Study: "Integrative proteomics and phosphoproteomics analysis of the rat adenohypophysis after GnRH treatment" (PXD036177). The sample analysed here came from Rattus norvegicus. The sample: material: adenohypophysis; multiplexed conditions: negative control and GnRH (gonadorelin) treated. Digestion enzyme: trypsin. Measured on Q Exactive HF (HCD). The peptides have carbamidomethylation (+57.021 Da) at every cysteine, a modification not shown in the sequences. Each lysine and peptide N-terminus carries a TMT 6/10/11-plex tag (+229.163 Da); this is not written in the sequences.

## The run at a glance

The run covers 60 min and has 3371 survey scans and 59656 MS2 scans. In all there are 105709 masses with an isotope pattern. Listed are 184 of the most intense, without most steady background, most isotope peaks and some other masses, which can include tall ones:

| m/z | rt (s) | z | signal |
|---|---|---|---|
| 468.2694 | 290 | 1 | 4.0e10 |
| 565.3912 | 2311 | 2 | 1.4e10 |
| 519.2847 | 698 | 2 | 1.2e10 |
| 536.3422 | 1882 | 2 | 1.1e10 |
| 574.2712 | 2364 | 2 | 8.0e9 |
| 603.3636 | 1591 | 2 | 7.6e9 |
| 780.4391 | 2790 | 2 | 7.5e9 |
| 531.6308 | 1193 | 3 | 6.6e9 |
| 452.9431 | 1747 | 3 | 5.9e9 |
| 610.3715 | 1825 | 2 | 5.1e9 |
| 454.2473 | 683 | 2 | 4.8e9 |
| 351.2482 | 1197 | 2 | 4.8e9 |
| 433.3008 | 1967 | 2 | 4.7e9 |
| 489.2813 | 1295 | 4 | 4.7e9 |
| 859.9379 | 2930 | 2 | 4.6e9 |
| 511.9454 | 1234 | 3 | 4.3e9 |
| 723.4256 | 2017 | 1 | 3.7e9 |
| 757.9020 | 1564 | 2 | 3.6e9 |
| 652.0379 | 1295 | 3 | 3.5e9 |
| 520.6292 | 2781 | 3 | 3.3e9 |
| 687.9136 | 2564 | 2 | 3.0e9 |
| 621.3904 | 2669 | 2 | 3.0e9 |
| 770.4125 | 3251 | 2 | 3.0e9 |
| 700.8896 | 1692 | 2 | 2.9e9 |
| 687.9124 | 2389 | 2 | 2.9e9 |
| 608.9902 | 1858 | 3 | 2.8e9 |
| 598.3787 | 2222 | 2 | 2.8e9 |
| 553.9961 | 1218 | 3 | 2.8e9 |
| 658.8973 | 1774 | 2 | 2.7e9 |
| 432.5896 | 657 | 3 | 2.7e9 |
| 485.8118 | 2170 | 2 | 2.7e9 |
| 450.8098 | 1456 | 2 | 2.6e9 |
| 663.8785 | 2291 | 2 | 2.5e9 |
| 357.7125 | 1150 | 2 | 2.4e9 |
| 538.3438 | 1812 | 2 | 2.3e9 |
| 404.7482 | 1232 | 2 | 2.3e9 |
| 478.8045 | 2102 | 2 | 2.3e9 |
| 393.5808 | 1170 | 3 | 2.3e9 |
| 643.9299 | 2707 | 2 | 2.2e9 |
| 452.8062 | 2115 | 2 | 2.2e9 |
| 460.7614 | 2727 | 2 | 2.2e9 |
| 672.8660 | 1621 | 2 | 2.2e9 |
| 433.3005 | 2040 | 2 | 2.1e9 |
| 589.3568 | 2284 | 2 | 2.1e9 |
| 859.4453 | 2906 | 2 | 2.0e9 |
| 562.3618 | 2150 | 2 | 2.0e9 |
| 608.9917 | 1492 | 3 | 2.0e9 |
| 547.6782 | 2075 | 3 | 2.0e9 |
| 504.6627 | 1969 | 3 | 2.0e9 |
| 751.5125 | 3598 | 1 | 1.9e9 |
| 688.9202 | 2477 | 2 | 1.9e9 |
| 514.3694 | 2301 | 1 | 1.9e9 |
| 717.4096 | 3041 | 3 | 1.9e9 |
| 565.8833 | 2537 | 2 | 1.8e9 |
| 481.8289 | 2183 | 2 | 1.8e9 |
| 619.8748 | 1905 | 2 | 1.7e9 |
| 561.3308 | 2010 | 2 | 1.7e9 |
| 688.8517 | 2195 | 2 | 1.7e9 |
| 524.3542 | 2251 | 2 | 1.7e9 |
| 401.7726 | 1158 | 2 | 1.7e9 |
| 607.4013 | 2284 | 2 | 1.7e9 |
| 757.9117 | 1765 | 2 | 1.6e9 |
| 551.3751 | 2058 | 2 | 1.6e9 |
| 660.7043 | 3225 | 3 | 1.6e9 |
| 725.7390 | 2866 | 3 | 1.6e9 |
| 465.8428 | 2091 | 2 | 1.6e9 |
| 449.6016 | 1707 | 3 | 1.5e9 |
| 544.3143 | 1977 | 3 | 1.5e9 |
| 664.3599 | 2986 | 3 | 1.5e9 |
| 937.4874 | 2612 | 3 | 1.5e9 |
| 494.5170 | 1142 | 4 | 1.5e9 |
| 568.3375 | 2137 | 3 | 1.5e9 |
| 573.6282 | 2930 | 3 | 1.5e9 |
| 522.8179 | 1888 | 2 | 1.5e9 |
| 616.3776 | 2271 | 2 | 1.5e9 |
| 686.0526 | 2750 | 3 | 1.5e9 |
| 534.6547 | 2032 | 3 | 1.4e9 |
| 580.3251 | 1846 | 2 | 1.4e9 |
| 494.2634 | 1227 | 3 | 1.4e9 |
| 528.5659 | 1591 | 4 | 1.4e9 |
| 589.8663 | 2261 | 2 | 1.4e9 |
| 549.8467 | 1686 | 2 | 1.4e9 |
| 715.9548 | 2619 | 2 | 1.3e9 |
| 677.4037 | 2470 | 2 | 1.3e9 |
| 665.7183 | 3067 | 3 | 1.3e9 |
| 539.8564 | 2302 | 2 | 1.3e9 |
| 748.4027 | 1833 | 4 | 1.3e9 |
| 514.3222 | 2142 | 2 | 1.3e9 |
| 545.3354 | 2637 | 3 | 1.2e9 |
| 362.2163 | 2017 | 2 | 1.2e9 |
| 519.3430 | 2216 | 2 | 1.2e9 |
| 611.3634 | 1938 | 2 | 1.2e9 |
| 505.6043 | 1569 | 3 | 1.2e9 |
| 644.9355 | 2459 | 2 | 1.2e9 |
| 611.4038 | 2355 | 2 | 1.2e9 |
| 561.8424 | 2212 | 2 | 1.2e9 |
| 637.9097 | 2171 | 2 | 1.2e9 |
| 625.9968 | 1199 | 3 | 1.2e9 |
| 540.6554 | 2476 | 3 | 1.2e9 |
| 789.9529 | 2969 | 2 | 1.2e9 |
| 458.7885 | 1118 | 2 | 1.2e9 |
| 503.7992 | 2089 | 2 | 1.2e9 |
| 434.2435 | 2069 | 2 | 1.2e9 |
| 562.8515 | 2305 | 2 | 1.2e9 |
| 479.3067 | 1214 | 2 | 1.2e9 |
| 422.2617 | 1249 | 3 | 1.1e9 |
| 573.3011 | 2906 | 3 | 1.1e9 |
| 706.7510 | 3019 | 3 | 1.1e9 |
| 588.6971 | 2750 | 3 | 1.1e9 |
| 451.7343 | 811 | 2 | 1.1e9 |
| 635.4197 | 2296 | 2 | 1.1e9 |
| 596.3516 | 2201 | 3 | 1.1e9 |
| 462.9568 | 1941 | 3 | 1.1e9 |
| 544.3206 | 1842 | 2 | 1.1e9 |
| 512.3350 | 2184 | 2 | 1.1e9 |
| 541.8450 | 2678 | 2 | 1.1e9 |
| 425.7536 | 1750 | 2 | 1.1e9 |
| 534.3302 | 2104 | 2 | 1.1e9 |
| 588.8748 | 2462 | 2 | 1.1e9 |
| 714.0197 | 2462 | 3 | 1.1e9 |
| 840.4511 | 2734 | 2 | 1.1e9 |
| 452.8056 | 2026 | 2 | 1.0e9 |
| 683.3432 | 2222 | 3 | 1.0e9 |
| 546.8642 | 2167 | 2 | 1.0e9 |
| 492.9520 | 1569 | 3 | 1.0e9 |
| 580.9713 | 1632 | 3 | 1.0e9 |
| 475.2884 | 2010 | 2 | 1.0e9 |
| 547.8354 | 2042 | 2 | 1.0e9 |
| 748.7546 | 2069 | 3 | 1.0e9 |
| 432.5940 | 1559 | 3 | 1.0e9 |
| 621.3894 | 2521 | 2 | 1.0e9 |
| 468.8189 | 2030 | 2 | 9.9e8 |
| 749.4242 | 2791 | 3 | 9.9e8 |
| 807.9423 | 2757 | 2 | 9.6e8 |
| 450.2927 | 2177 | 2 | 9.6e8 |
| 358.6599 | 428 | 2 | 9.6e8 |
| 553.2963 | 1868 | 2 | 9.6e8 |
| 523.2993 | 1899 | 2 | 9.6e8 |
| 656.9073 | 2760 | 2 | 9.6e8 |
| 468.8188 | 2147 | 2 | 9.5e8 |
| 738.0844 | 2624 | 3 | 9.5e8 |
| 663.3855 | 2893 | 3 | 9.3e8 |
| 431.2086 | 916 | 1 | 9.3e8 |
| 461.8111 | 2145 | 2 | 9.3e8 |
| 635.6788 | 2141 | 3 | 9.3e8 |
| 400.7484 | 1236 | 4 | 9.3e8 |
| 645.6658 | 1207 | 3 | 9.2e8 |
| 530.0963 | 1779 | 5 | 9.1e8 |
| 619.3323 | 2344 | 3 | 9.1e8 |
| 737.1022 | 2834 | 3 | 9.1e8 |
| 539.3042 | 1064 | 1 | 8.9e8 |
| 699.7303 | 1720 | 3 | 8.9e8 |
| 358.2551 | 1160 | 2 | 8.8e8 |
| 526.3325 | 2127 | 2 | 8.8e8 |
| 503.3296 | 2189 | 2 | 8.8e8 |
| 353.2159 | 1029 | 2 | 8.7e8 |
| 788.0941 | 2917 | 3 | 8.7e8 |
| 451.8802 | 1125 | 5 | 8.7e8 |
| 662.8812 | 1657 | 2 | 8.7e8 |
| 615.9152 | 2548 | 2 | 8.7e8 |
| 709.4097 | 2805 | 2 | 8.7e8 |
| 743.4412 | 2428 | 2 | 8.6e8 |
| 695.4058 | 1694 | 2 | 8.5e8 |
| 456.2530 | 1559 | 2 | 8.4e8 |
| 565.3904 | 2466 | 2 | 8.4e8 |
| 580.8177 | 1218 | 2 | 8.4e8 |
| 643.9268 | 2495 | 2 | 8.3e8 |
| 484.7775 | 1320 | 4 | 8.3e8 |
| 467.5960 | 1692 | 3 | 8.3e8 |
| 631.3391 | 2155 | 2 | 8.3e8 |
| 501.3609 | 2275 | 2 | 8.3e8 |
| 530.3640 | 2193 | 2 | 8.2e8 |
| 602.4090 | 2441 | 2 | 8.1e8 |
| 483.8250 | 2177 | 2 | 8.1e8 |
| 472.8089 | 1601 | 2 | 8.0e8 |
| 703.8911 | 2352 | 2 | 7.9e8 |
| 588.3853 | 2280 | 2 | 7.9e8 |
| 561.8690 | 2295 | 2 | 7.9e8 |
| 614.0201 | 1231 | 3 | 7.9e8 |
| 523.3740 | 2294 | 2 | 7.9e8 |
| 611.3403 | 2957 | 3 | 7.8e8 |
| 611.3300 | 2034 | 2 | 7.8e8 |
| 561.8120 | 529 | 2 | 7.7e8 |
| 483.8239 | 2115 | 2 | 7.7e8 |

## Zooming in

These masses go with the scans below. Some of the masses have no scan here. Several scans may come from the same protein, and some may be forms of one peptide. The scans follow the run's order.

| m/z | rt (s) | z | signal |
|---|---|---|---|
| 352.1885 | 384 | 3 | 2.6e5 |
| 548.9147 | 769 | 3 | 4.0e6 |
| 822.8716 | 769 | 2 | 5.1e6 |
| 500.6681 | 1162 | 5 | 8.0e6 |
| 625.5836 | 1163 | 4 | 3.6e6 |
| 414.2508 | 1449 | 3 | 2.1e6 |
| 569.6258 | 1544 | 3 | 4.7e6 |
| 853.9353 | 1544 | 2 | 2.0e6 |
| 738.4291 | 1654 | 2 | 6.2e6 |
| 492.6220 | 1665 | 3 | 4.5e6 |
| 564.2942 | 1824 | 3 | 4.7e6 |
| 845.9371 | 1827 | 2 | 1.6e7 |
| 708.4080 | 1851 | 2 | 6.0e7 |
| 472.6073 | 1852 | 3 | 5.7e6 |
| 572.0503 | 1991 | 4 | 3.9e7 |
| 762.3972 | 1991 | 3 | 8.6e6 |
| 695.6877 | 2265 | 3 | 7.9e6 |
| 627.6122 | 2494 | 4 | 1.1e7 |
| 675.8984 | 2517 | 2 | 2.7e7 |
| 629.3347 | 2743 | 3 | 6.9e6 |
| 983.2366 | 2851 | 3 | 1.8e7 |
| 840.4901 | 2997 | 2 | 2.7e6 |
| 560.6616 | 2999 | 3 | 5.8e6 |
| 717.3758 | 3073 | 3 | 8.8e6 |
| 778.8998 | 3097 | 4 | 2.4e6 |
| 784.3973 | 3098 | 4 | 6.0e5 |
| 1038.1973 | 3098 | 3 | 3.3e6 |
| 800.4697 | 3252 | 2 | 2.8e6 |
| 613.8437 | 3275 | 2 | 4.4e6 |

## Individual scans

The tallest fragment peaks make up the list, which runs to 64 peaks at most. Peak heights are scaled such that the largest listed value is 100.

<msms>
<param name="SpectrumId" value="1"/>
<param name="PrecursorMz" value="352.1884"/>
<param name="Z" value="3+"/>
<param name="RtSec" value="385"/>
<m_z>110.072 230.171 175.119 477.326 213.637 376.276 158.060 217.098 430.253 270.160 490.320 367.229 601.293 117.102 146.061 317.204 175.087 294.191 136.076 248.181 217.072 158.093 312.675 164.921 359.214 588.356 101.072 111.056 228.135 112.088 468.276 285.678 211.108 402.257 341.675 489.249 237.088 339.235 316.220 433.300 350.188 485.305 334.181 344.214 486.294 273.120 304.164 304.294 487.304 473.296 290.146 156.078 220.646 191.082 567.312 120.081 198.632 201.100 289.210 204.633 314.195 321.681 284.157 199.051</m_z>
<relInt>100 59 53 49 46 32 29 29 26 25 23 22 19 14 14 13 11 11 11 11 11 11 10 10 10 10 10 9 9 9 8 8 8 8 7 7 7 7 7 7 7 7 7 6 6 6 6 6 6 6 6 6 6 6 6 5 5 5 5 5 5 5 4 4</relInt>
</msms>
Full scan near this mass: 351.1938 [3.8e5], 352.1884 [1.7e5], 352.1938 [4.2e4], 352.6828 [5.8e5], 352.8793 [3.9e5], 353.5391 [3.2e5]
Peak annotations: no assignments
Interpretation: no confident match

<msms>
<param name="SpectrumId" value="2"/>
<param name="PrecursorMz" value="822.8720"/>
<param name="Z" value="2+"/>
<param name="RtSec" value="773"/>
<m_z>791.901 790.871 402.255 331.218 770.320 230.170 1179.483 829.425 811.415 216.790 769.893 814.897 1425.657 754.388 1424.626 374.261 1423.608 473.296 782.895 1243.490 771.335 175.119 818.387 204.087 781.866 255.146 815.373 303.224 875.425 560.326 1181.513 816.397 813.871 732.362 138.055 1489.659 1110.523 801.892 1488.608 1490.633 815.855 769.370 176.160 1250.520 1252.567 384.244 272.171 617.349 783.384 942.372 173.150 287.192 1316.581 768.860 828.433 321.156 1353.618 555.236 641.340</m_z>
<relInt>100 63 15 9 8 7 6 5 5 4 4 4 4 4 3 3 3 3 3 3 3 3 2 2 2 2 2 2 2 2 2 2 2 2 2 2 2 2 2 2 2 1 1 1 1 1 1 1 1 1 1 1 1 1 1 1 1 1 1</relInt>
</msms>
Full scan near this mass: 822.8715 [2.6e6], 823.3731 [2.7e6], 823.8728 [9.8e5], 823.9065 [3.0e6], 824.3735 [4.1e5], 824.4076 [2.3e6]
Peak annotations: 175.119 is y1; 555.236 is y4; 770.320 is y6; 942.372 is y8; 1243.490 is y11; 331.218 is b1; 402.255 is b2; 875.425 is b7; 321.156 is y2-NH3; 1179.483 is y11-CH4SO; 1250.520 is y12-CH4SO; 384.244 is b2-H2O; 811.415 is b7-CH4SO; 303.224 is a1; 374.261 is a2; 790.871 is prec-CH4SO²⁺; 813.871 is prec-H2O²⁺; 230.170 is intact tag
Interpretation: TAPGM[Oxidation]GDQSGCYR 99%

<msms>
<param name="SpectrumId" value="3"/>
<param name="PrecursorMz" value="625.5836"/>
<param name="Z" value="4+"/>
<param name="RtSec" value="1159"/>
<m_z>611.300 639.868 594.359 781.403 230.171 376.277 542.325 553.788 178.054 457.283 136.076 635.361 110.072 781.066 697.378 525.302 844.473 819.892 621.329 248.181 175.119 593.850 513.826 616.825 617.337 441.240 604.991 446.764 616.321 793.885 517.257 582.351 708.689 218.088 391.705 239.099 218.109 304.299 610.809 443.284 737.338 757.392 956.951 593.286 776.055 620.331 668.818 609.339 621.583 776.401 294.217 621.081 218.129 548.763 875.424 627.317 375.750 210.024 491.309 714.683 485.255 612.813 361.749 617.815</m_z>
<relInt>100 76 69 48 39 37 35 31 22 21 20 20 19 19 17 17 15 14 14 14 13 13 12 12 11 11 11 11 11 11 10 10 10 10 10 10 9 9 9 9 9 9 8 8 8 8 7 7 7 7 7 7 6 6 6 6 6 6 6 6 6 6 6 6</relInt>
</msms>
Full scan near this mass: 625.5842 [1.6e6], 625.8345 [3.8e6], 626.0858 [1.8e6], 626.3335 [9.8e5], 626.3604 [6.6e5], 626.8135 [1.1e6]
Peak annotations: 376.277 is y1; 491.309 is y2; 635.361 is y4; 553.788 is y8²⁺; 611.300 is y9²⁺; 668.818 is y10²⁺; 737.338 is y11²⁺; 793.885 is y12²⁺; 875.424 is y13²⁺; 956.951 is y14²⁺; 294.217 is b1²⁺; 375.750 is b2²⁺; 457.283 is b3²⁺; 513.826 is b4²⁺; 582.351 is b5²⁺; 639.868 is b6²⁺; 697.378 is b7²⁺; 708.689 is b14³⁺; 621.081 is prec-H2O⁴⁺; 621.329 is prec-NH3⁴⁺; 110.072 is imm H; 136.076 is imm Y; 230.171 is intact tag; 621.583 is prec-NH3⁴⁺ M+1
Interpretation: KYYLHDDREGEGSDK 99%

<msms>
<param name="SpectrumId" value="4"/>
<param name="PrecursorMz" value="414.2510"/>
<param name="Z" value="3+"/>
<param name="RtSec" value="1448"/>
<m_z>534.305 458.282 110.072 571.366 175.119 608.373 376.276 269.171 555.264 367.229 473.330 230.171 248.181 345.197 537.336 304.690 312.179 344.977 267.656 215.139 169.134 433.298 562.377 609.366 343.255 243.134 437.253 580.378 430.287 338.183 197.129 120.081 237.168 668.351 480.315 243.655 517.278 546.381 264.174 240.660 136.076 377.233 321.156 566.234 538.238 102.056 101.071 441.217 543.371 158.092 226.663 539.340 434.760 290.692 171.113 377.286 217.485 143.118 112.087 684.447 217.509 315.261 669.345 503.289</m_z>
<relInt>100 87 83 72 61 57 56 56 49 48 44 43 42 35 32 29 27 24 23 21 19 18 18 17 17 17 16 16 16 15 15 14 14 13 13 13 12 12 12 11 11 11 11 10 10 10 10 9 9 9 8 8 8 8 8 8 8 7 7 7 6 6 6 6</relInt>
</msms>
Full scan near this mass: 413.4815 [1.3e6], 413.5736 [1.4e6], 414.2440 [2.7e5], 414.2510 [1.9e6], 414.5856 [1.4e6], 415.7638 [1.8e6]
Peak annotations: 175.119 is y1; 338.183 is y2; 437.253 is y3; 534.305 is y4; 267.656 is y4²⁺; 367.229 is b1; 480.315 is b2; 240.660 is b2²⁺; 537.336 is b3; 269.171 is b3²⁺; 608.373 is b4; 304.690 is b4²⁺; 158.092 is y1-NH3; 321.156 is y2-NH3; 517.278 is y4-NH3; 580.378 is a4; 110.072 is imm H; 112.087 is imm R-NH3; 136.076 is imm Y; 230.171 is intact tag
Interpretation: HLGAVPVYR 99%

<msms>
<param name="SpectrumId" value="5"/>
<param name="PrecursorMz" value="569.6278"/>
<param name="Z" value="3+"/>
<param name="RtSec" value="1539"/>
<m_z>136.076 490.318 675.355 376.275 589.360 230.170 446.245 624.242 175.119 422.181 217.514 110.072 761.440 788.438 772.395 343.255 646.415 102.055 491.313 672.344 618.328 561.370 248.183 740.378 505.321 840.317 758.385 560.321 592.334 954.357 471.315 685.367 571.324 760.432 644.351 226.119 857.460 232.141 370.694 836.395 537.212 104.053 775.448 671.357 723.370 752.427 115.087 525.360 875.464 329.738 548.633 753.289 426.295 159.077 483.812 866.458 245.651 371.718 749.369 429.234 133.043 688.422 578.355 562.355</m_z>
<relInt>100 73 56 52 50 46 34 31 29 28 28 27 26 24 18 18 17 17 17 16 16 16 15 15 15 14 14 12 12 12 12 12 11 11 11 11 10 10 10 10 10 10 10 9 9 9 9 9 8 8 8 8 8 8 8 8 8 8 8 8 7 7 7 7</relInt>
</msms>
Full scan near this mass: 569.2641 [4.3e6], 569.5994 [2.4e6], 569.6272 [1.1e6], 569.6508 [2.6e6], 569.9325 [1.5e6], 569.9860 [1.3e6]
Peak annotations: 175.119 is y1; 749.369 is y6; 836.395 is y7; 446.245 is b2; 671.357 is b4; 758.385 is b5; 571.324 is y5-CH4SO; 685.367 is y6-CH4SO; 772.395 is y7-CH4SO; 740.378 is b5-H2O; 102.055 is imm E; 104.053 is imm M; 230.170 is intact tag
Interpretation: SEPQSLSNEALM[Oxidation]R 90%

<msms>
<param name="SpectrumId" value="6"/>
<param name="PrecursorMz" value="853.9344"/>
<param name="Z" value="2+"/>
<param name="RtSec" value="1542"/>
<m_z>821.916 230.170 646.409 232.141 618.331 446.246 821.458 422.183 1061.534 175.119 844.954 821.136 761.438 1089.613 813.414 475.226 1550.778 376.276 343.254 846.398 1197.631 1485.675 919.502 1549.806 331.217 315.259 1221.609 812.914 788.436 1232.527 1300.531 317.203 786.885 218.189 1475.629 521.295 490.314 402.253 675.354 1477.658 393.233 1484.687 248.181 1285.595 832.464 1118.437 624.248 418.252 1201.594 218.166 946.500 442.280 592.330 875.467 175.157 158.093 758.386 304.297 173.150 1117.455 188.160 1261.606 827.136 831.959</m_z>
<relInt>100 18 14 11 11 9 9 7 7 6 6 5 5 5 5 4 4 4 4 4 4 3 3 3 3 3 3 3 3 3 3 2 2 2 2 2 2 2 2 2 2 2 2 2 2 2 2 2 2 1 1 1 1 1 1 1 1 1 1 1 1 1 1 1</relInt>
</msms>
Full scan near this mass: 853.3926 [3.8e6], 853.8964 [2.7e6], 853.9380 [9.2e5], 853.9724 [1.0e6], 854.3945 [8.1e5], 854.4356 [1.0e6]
The same neutral mass as scan 5, at another charge and at about the same time. Shared peaks include scan 5's b2, b5 and y1.
Peak annotations: 175.119 is y1; 317.203 is b1; 446.246 is b2; 758.386 is b5; 1201.594 is b9; 158.093 is y1-NH3; 442.280 is y4-CH4SO; 1197.631 is y11-CH4SO; 418.252 is a2; 230.170 is intact tag
Interpretation: SEPQSLSNEALM[Oxidation]R 90%

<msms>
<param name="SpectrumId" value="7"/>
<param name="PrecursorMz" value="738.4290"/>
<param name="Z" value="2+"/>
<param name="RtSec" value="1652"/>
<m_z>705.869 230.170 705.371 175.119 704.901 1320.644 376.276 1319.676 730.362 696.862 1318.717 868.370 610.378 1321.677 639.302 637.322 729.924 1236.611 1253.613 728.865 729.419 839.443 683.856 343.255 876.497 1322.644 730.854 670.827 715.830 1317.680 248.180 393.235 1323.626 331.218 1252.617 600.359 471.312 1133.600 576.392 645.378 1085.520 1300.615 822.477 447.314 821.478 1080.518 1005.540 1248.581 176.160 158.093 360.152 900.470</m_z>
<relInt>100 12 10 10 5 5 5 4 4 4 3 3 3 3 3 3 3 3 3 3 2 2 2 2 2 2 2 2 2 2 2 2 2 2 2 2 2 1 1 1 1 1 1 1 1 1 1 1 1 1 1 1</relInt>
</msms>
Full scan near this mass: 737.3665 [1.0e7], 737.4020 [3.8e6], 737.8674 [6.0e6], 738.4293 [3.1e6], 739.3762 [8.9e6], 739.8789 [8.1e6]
Peak annotations: 376.276 is y1; 576.392 is y3; 876.497 is y6; 1005.540 is y7; 1133.600 is y8; 343.255 is b1; 471.312 is b2; 600.359 is b3; 900.470 is b6; 729.419 is prec-H2O²⁺; 230.170 is intact tag; 729.924 is prec-H2O²⁺ M+1
Interpretation: LQEGNESLK 90%
Another precursor seems to contribute: YMDNDYAK, charge 2, m/z 739.38; its peaks: 447.314 is y2; 610.378 is y3; 639.302 is b3; 839.443 is y5; 868.370 is b5; 1085.520 is y7

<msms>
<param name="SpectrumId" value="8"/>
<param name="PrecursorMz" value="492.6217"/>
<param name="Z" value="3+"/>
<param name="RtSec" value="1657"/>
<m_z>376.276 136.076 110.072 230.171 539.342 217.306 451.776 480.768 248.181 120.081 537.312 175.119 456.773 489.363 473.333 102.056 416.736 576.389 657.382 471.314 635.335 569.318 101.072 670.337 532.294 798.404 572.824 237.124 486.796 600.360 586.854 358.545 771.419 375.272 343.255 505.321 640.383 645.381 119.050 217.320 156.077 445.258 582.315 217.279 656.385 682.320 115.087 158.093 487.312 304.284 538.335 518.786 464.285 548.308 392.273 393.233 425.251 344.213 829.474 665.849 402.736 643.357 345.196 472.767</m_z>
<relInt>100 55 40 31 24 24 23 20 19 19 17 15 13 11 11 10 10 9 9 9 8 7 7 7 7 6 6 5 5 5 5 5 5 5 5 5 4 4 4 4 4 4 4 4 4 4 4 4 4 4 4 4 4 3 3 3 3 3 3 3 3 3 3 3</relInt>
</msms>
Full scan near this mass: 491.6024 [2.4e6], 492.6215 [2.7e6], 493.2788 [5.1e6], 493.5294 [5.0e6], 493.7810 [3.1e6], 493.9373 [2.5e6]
The same neutral mass as scan 7, at another charge and at about the same time. Shared peaks include that scan's b1, b2, b3, y1 and y3.
Peak annotations: 376.276 is y1; 489.363 is y2; 576.389 is y3; 343.255 is b1; 471.314 is b2; 600.360 is b3; 657.382 is b4; 771.419 is b5; 344.213 is y4-H2O²⁺; 101.072 is imm Q; 102.056 is imm E; 230.171 is intact tag
Interpretation: LQEGNESLK 99%

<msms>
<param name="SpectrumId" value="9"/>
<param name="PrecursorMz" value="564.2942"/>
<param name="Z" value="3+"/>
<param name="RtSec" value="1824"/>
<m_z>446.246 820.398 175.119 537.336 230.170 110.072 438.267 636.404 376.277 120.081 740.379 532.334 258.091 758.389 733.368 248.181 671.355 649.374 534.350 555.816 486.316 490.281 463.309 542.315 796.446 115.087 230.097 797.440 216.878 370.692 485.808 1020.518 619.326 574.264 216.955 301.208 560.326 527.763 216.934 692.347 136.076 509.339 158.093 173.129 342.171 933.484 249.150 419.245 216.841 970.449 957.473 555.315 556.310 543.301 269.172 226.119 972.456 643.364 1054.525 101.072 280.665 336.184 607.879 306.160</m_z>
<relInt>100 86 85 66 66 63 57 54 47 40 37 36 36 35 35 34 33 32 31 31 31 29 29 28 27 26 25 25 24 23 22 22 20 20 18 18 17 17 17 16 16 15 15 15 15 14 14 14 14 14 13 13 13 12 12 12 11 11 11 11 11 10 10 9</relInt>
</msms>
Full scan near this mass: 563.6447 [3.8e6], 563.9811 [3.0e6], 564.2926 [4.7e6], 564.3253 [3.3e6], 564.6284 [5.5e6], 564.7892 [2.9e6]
Against scan 6, this peptide measures about 15.99 Da lighter. Recurring here: that scan's b2, b5 and y1.
Peak annotations: 175.119 is y1; 306.160 is y2; 419.245 is y3; 490.281 is y4; 619.326 is y5; 733.368 is y6; 820.398 is y7; 933.484 is y8; 1020.518 is y9; 446.246 is b2; 543.301 is b3; 671.355 is b4; 758.389 is b5; 158.093 is y1-NH3; 740.379 is b5-H2O; 643.364 is a4; 101.072 is imm Q; 230.170 is intact tag
Interpretation: SEPQSLSNEALMR 99%

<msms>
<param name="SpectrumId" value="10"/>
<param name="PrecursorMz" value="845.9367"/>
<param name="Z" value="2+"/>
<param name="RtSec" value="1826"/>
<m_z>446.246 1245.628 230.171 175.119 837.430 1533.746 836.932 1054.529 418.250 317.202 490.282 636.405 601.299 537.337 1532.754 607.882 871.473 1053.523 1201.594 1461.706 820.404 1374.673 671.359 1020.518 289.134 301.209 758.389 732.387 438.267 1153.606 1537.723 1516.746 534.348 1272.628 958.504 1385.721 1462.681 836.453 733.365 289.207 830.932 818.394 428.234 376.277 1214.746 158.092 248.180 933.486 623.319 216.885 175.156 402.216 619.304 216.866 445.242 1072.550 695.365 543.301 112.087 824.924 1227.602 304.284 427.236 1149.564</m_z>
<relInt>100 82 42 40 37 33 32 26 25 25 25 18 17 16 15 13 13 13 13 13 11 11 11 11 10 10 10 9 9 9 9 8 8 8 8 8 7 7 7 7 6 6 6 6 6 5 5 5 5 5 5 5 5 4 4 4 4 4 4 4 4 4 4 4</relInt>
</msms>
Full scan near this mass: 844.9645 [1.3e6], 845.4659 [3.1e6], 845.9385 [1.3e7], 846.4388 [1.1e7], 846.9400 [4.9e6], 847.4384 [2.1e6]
Same neutral mass as scan 9, at another charge and at about the same time. The peaks in common include scan 9's b4, b5, y1, y4, y6, y7, y8 and y9.
Peak annotations: 175.119 is y1; 490.282 is y4; 733.365 is y6; 820.404 is y7; 933.486 is y8; 1020.518 is y9; 1245.628 is y11; 623.319 is y11²⁺; 1374.673 is y12; 317.202 is b1; 446.246 is b2; 543.301 is b3; 671.359 is b4; 758.389 is b5; 871.473 is b6; 958.504 is b7; 1072.550 is b8; 1201.594 is b9; 1272.628 is b10; 1385.721 is b11; 1516.746 is b12; 158.092 is y1-NH3; 289.134 is y2-NH3; 402.216 is y3-NH3; 428.234 is b2-H2O; 1054.529 is b8-H2O; 289.207 is a1; 418.250 is a2; 836.932 is prec-H2O²⁺; 837.430 is prec-NH3²⁺; 112.087 is imm R-NH3; 230.171 is intact tag
Interpretation: SEPQSLSNEALMR 99%
Another precursor seems to contribute: AHVVPCFDASK, charge 2, m/z 844.97; its peaks: 376.277 is y1; 438.267 is b2; 534.348 is y3; 537.337 is b3; 636.405 is b4; 1053.523 is y7

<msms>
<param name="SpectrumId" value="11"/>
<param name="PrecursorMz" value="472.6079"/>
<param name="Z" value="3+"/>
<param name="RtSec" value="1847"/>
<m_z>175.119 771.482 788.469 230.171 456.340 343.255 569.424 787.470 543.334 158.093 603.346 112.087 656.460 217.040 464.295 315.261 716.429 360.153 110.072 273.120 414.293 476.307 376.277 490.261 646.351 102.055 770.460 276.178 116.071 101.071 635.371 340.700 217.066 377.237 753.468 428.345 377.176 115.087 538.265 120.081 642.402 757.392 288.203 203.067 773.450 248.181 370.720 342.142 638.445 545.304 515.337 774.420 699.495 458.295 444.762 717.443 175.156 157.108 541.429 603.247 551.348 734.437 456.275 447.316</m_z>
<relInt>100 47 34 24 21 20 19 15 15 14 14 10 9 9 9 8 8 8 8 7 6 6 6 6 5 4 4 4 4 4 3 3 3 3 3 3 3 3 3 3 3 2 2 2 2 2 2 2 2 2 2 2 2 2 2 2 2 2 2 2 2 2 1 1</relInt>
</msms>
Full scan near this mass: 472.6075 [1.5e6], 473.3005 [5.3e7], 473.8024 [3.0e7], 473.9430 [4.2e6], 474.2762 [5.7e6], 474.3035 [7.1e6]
Peak annotations: 175.119 is y1; 288.203 is y2; 545.304 is y4; 646.351 is y5; 343.255 is b1; 414.293 is b2; 543.334 is b3; 642.402 is b4; 770.460 is b5; 157.108 is y1-H2O; 158.093 is y1-NH3; 757.392 is y6-NH3; 315.261 is a1; 515.337 is a3; 101.071 is imm Q; 102.055 is imm E; 112.087 is imm R-NH3; 230.171 is intact tag
Interpretation: LAEVQTQELR 99%

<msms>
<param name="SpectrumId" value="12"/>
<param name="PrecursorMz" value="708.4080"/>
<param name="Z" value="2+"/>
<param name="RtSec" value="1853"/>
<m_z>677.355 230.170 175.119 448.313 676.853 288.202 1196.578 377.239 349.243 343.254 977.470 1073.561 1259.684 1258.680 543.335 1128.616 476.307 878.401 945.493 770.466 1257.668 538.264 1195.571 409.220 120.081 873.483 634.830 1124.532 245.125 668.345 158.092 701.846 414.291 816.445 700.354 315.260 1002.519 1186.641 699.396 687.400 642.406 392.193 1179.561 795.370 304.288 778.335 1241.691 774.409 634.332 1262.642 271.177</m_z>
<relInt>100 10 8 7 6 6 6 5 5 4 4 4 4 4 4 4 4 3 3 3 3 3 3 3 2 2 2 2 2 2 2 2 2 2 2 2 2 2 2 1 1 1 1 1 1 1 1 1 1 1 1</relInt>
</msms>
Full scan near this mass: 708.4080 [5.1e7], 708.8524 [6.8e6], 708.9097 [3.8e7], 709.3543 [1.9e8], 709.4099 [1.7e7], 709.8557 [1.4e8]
The same neutral mass as scan 11, in a different charge state and at about the same time. The peaks in common include scan 11's b1, b2, b3, b4, b5, y1 and y2.
Peak annotations: 175.119 is y1; 288.202 is y2; 774.409 is y6; 873.483 is y7; 1002.519 is y8; 1073.561 is y9; 343.254 is b1; 414.291 is b2; 543.335 is b3; 642.406 is b4; 770.466 is b5; 1128.616 is b8; 1241.691 is b9; 158.092 is y1-NH3; 271.177 is y2-NH3; 315.260 is a1; 699.396 is prec-H2O²⁺; 230.170 is intact tag
Interpretation: LAEVQTQELR 99%

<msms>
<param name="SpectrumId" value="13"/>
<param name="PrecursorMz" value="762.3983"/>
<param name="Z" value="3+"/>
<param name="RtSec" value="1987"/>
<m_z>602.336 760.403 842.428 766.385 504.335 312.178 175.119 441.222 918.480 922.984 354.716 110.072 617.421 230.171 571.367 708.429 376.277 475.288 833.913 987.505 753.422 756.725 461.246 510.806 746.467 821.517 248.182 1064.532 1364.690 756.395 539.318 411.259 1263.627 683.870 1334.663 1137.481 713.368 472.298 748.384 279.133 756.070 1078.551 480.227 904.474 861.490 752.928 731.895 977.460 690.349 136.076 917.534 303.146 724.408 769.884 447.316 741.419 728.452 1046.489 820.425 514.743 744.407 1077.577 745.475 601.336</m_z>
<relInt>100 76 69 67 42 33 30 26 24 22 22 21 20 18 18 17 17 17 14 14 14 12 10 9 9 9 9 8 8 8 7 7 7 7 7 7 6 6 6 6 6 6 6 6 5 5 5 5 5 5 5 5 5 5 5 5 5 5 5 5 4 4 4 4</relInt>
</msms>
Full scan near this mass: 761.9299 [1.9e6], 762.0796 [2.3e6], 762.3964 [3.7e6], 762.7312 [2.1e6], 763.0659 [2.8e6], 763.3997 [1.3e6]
Peak annotations: 175.119 is y1; 312.178 is y2; 441.222 is y3; 766.385 is y6; 1364.690 is y12; 842.428 is y14²⁺; 602.336 is b4; 760.403 is b12²⁺; 922.984 is b15²⁺; 987.505 is b16²⁺; 833.913 is y14-NH3²⁺; 904.474 is b6-NH3; 756.395 is prec-H2O³⁺; 756.725 is prec-NH3³⁺; 110.072 is imm H; 136.076 is imm Y; 230.171 is intact tag
Interpretation: GSLDYRPLTTADPIDEHR 90%

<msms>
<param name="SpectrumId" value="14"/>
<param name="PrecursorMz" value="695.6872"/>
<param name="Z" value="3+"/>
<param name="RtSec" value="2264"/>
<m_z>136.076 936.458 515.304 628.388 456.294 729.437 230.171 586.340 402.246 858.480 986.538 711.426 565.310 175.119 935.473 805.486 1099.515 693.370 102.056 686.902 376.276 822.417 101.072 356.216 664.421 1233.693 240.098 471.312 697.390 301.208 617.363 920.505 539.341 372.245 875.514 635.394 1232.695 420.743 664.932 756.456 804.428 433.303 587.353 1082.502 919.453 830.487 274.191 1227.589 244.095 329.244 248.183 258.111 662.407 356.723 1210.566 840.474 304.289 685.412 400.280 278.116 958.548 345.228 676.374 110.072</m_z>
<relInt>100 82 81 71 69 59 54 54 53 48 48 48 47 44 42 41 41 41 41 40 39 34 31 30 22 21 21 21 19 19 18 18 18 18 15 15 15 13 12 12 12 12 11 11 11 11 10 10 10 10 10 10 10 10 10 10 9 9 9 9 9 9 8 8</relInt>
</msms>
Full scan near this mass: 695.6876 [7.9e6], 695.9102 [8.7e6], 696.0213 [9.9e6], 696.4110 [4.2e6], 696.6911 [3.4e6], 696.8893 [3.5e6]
Peak annotations: 175.119 is y1; 274.191 is y2; 345.228 is y3; 402.246 is y4; 565.310 is y5; 693.370 is y6; 822.417 is y7; 936.458 is y8; 1099.515 is y9; 1227.589 is y10; 329.244 is b1; 400.280 is b2; 515.304 is b3; 628.388 is b4; 729.437 is b5; 858.480 is b6; 986.538 is b7; 1082.502 is y9-NH3; 1210.566 is y10-NH3; 711.426 is b5-H2O; 840.474 is b6-H2O; 830.487 is a6; 958.548 is a7; 240.098 is internal EQ-H2O; 244.095 is internal NE; 258.111 is internal EQ; 278.116 is internal YN; 101.072 is imm Q; 102.056 is imm E; 136.076 is imm Y; 230.171 is intact tag
Interpretation: VADLTEQYNEQYGAVR 99%

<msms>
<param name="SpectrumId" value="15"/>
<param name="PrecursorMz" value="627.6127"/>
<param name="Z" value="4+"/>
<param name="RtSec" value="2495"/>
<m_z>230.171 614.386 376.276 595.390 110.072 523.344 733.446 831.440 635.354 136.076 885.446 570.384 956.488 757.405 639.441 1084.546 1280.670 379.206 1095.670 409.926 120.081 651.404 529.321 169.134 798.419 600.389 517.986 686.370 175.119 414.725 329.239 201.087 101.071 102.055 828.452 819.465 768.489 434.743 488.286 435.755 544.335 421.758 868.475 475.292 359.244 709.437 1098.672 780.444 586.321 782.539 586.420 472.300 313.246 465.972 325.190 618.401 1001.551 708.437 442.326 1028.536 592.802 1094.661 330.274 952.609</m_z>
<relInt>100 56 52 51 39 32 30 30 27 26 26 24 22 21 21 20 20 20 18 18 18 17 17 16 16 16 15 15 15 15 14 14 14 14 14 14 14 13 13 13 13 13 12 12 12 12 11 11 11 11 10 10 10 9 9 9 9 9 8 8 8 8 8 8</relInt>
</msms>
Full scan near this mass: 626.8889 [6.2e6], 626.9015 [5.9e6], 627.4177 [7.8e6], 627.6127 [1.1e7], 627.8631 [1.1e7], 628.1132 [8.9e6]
Peak annotations: 175.119 is y1; 359.244 is y3; 488.286 is y4; 635.354 is y5; 798.419 is y6; 885.446 is y7; 956.488 is y8; 1084.546 is y9; 1280.670 is y11; 819.465 is y12²⁺; 329.239 is b1; 442.326 is b2; 570.384 is b3; 733.446 is b4; 435.755 is b5²⁺; 614.386 is b6²⁺; 409.926 is b6³⁺; 517.986 is b9³⁺; 325.190 is internal PVQ; 101.071 is imm Q; 102.055 is imm E; 110.072 is imm H; 120.081 is imm F; 136.076 is imm Y; 230.171 is intact tag
Interpretation: VLQYHKPVQASYFEALR 99%

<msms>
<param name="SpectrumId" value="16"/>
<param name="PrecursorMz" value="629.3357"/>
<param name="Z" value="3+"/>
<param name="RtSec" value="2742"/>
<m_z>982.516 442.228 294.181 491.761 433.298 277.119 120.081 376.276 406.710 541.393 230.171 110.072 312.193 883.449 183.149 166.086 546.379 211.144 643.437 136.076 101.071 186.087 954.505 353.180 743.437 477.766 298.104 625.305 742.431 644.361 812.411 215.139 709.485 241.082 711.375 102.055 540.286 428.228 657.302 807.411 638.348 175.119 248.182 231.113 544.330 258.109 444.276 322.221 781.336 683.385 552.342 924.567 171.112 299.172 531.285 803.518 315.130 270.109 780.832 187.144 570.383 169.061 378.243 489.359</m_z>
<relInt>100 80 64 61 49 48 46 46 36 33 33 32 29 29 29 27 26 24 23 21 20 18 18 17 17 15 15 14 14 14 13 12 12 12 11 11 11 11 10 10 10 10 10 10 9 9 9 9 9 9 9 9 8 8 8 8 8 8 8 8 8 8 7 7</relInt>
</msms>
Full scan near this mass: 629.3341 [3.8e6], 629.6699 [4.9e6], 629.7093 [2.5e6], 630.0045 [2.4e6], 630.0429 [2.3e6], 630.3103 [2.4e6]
Peak annotations: 166.086 is y1; 812.411 is b5; 406.710 is b5²⁺; 883.449 is b6; 442.228 is b6²⁺; 982.516 is b7; 491.761 is b7²⁺; 540.286 is b8²⁺; 277.119 is y2-H2O; 531.285 is b8-H2O²⁺; 638.348 is b10-H2O²⁺; 294.181 is internal PLT-H2O; 299.172 is internal LGQ; 312.193 is internal PLT; 315.130 is internal QDA; 101.071 is imm Q; 102.055 is imm E; 110.072 is imm H; 120.081 is imm F; 230.171 is intact tag
Interpretation: THTQDAVPLTLGQEF 55%

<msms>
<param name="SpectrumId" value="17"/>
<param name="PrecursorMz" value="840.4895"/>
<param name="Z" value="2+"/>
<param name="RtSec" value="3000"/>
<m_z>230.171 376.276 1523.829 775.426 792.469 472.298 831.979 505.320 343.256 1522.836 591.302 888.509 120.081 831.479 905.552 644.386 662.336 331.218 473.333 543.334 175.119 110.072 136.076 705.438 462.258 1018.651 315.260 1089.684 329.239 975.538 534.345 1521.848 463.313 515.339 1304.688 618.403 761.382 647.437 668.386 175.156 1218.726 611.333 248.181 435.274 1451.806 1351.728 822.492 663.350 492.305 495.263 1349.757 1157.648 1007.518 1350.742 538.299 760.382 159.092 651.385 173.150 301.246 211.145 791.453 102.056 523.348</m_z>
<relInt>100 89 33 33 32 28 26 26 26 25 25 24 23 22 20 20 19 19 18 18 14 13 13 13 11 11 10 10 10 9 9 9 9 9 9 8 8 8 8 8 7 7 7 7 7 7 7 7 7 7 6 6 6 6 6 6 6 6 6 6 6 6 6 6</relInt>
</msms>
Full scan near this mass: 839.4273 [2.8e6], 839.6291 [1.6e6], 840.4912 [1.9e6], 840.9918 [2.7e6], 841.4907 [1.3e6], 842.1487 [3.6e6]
Peak annotations: 376.276 is y1; 505.320 is y2; 618.403 is y3; 705.438 is y4; 792.469 is y5; 905.552 is y6; 1089.684 is y8; 1218.726 is y9; 1349.757 is y10; 331.218 is b1; 462.258 is b2; 591.302 is b3; 662.336 is b4; 775.426 is b5; 888.509 is b6; 975.538 is b7; 1304.688 is b10; 1157.648 is b9-H2O; 831.479 is prec-H2O²⁺; 831.979 is prec-NH3²⁺; 102.056 is imm E; 230.171 is intact tag
Interpretation: TMEALLSSIEK 99%

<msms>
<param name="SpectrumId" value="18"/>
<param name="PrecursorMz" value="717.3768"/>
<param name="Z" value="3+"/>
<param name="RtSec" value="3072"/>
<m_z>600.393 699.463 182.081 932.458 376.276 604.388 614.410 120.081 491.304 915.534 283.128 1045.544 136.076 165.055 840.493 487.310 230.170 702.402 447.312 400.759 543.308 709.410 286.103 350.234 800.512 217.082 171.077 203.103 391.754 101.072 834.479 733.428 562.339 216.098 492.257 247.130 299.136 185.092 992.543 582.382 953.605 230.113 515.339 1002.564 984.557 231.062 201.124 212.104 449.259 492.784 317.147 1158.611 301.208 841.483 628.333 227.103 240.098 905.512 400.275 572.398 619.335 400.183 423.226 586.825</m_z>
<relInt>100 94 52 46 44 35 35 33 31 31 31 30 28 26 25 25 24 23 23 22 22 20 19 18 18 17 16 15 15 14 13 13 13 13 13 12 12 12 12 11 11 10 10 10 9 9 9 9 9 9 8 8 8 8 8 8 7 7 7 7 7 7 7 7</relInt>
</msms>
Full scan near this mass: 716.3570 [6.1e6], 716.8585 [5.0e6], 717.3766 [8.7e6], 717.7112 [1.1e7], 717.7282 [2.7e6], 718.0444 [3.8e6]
Peak annotations: 182.081 is y1; 283.128 is y2; 301.208 is b1; 400.275 is b2; 487.310 is b3; 600.393 is b4; 699.463 is b5; 800.512 is b6; 915.534 is b7; 1002.564 is b8; 582.382 is b4-H2O; 984.557 is b8-H2O; 572.398 is a4; 299.136 is internal SQT-H2O; 317.147 is internal SQT; 101.072 is imm Q; 120.081 is imm F; 136.076 is imm Y; 230.170 is intact tag
Interpretation: AVSLVTDSTSTFLSQTTY 99%

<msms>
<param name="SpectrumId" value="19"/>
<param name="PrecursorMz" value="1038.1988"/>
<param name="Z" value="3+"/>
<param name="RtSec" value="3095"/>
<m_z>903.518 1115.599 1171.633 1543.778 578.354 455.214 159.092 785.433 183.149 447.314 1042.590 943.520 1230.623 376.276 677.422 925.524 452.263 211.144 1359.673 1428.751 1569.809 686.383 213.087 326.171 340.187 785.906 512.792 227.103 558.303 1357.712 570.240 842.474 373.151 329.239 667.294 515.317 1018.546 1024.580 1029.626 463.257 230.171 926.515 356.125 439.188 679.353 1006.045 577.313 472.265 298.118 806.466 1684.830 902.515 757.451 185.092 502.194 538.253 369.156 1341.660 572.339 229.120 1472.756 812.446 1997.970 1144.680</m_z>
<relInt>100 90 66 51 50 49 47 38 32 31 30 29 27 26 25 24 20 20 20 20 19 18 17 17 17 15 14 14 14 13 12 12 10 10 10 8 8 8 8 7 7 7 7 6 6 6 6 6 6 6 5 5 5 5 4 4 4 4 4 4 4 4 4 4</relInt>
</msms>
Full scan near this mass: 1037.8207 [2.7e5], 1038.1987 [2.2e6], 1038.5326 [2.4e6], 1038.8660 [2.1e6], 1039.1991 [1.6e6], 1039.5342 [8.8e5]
Peak annotations: 376.276 is y1; 447.314 is y2; 578.354 is y3; 677.422 is y4; 806.466 is y5; 903.518 is y6; 452.263 is y6²⁺; 1018.546 is y7; 1115.599 is y8; 558.303 is y8²⁺; 1230.623 is y9; 1359.673 is y10; 1472.756 is y11; 1569.809 is y12; 1684.830 is y13; 329.239 is b1; 515.317 is b2; 572.339 is b3; 686.383 is b4; 842.474 is b6; 943.520 is b7; 1042.590 is b8; 1171.633 is b9; 1357.712 is b10; 1428.751 is b11; 1543.778 is b12; 1997.970 is b16; 1341.660 is y10-H2O; 1024.580 is b8-H2O; 183.149 is internal PI-CO; 185.092 is internal DP-CO; 211.144 is internal PI; 213.087 is internal DP; 227.103 is internal PE; 229.120 is internal VE; 326.171 is internal DPI; 340.187 is internal PIE; 373.151 is internal WAD; 455.214 is internal DPIE; 502.194 is internal EWAD; 538.253 is internal PDPEV; 667.294 is internal PIEDPD; 159.092 is imm W; 230.171 is intact tag
Interpretation: VWGNVGTVEWADPIEDPDPEVMAK 99%

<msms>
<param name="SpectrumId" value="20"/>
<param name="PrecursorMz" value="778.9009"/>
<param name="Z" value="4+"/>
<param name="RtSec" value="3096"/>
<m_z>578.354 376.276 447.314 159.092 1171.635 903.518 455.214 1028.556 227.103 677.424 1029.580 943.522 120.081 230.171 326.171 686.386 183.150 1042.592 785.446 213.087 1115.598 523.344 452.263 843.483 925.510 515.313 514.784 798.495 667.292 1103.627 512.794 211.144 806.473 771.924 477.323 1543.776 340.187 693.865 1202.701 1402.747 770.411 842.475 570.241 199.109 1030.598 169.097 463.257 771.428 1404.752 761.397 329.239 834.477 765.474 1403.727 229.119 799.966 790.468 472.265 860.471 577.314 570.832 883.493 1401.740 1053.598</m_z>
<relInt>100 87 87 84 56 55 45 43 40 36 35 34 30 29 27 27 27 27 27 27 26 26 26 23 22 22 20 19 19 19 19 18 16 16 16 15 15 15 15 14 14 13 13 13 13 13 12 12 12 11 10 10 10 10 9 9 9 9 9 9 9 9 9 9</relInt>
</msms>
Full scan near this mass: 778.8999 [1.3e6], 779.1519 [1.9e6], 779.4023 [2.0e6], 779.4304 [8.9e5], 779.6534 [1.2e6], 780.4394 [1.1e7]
Same neutral mass as scan 19, in a different charge state and at about the same time. Shared peaks include scan 19's y1, y2, y3, y4, y5, y6, y6²⁺ and y8.
Peak annotations: 376.276 is y1; 447.314 is y2; 578.354 is y3; 677.424 is y4; 806.473 is y5; 903.518 is y6; 452.263 is y6²⁺; 1115.598 is y8; 329.239 is b1; 686.386 is b4; 785.446 is b5; 842.475 is b6; 943.522 is b7; 1042.592 is b8; 1171.635 is b9; 1543.776 is b12; 925.510 is b7-H2O; 183.150 is internal PI-CO; 199.109 is internal PE-CO; 211.144 is internal PI; 213.087 is internal DP; 227.103 is internal PE; 229.119 is internal VE; 326.171 is internal DPI; 340.187 is internal PIE; 455.214 is internal DPIE; 667.292 is internal PIEDPD; 159.092 is imm W; 230.171 is intact tag
Interpretation: VWGNVGTVEWADPIEDPDPEVMAK 99%

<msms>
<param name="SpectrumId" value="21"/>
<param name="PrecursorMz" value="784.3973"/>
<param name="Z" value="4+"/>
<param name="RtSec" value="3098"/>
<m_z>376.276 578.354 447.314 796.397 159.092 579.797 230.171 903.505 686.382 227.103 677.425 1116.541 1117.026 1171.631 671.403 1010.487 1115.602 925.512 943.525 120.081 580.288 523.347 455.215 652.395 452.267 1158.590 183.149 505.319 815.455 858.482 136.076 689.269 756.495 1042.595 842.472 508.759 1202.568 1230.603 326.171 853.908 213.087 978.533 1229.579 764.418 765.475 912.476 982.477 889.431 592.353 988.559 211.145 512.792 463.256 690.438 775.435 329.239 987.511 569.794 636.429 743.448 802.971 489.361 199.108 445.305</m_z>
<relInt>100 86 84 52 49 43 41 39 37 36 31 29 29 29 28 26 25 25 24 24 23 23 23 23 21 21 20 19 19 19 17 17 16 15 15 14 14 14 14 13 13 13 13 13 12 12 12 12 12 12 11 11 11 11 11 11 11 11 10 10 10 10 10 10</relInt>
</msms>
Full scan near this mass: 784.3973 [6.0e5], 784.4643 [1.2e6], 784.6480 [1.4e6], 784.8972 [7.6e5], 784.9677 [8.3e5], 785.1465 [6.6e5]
Relative to scan 19, the neutral mass is about 21.99 Da heavier. Recurring here: scan 19's b9, y1, y2, y3, y4, y6, y6²⁺ and y8.
Peak annotations: 376.276 is y1; 447.314 is y2; 578.354 is y3; 677.425 is y4; 903.505 is y6; 452.267 is y6²⁺; 1115.602 is y8; 796.397 is y12²⁺; 853.908 is y13²⁺; 889.431 is y14²⁺; 982.477 is y15²⁺; 329.239 is b1; 686.382 is b4; 842.472 is b6; 943.525 is b7; 1042.595 is b8; 1171.631 is b9; 925.512 is b7-H2O; 183.149 is internal PI-CO; 199.108 is internal PE-CO; 211.145 is internal PI; 213.087 is internal DP; 227.103 is internal PE; 326.171 is internal DPI; 159.092 is imm W; 230.171 is intact tag
Interpretation: VWGNVGTVEWADPIEDPDPEVMAK plus a sodium ion in place of a proton (+21.982 Da), site not determined 90%

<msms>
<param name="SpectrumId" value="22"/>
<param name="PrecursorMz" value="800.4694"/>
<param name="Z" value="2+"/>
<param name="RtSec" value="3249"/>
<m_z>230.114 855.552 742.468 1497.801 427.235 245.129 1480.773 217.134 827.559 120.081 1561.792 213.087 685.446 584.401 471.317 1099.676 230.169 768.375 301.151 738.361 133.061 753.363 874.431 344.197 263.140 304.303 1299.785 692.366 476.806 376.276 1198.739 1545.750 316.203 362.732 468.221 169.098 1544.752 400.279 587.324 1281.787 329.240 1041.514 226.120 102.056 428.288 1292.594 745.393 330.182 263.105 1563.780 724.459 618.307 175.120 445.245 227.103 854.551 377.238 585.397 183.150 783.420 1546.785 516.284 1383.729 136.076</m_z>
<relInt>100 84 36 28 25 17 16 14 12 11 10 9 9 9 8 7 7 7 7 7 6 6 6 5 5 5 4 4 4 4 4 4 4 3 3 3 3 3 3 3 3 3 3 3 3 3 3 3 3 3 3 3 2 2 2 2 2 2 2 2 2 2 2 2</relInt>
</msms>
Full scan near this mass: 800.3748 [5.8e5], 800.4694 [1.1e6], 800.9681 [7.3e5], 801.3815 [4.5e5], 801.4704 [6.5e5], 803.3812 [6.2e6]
Peak annotations: 133.061 is y1; 230.114 is y2; 301.151 is y3; 745.393 is y7; 329.240 is b1; 400.279 is b2; 471.317 is b3; 584.401 is b4; 685.446 is b5; 742.468 is b6; 855.552 is b7; 1099.676 is b9; 1198.739 is b10; 1299.785 is b11; 213.087 is y2-NH3; 724.459 is b6-H2O; 1281.787 is b11-H2O; 827.559 is a7; 169.098 is internal AP; 217.134 is internal PF-CO; 245.129 is internal PF; 344.197 is internal PFV; 445.245 is internal PFVT; 516.284 is internal PFVTA; 120.081 is imm F; 230.169 is intact tag
Interpretation: VAALTGLPFVTAPN 99%

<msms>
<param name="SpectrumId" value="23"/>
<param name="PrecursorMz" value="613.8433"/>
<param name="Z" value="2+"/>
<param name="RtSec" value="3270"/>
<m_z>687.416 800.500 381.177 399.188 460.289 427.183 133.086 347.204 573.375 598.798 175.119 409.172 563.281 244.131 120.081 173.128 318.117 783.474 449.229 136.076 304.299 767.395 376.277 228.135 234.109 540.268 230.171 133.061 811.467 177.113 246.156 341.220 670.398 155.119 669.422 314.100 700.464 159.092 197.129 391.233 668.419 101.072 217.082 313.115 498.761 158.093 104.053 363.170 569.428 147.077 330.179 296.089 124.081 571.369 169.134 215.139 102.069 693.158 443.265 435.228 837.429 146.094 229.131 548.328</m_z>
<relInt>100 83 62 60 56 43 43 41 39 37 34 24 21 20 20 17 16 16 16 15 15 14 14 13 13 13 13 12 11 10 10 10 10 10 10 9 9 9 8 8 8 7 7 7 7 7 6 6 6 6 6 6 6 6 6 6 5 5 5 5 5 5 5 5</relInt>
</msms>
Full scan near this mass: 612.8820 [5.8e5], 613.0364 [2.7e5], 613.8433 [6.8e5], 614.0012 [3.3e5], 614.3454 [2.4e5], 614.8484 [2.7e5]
Peak annotations: no assignments
Interpretation: no confident match

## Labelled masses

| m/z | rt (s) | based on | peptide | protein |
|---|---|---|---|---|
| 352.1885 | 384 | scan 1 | unassigned | - |
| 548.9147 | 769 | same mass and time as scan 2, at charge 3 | TAPGM[Oxidation]GDQSGCYR | Rbm4b |
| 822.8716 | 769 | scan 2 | TAPGM[Oxidation]GDQSGCYR | Rbm4b |
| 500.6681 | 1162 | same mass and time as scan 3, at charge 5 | KYYLHDDREGEGSDK | Thrap3 |
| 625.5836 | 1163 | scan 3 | KYYLHDDREGEGSDK | Thrap3 |
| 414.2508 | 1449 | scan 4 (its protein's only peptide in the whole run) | HLGAVPVYR | Fut11 (rests on one peptide) |
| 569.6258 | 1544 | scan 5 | SEPQSLSNEALM[Oxidation]R | Diablol1 |
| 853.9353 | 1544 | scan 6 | SEPQSLSNEALM[Oxidation]R | Diablol1 |
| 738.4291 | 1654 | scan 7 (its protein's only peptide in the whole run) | LQEGNESLK | Stat2 (rests on one peptide) |
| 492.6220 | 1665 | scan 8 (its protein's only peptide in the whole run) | LQEGNESLK | Stat2 (rests on one peptide) |
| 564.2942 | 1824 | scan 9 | SEPQSLSNEALMR | Diablol1 |
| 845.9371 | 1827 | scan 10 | SEPQSLSNEALMR | Diablol1 |
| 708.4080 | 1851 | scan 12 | LAEVQTQELR | Diablol1 |
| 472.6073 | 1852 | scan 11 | LAEVQTQELR | Diablol1 |
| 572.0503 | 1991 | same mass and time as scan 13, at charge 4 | GSLDYRPLTTADPIDEHR | Kif2a |
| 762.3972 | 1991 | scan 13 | GSLDYRPLTTADPIDEHR | Kif2a |
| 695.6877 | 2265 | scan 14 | VADLTEQYNEQYGAVR | a variant or close relative of Rbm4b |
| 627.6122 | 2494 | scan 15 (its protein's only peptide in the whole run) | VLQYHKPVQASYFEALR | Nudt3 (rests on one peptide) |
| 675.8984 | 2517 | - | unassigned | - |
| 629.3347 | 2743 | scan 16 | THTQDAVPLTLGQEF (uncertain) | Fh, if the peptide is right |
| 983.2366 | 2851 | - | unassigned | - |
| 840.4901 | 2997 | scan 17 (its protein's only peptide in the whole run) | TMEALLSSIEK | Prtfdc1 (rests on one peptide) |
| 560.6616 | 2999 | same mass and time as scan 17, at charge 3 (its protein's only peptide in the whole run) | TMEALLSSIEK | Prtfdc1 (rests on one peptide) |
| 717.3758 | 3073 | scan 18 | AVSLVTDSTSTFLSQTTY | Diablol1 |
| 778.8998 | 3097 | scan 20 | VWGNVGTVEWADPIEDPDPEVMAK | Syncrip |
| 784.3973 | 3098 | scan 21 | VWGNVGTVEWADPIEDPDPEVMAK plus a sodium ion in place of a proton (+21.982 Da), site not determined | Syncrip |
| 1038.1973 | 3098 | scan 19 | VWGNVGTVEWADPIEDPDPEVMAK | Syncrip |
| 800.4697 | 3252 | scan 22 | VAALTGLPFVTAPN | Fh |
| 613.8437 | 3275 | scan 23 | unassigned | - |

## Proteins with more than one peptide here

- Scans 2 and 14: 2 peptides of RNA-binding protein 4B (Rbm4b, Q64LC9) or of its close relatives.
- Scans 5, 6, 9, 10, 11, 12 and 18: 3 peptides of Diablo IAP-binding mitochondrial protein (Diablol1, D4A7Z5). These scans cover residues 78-90, 92-109 and 223-232 of its 253 residues.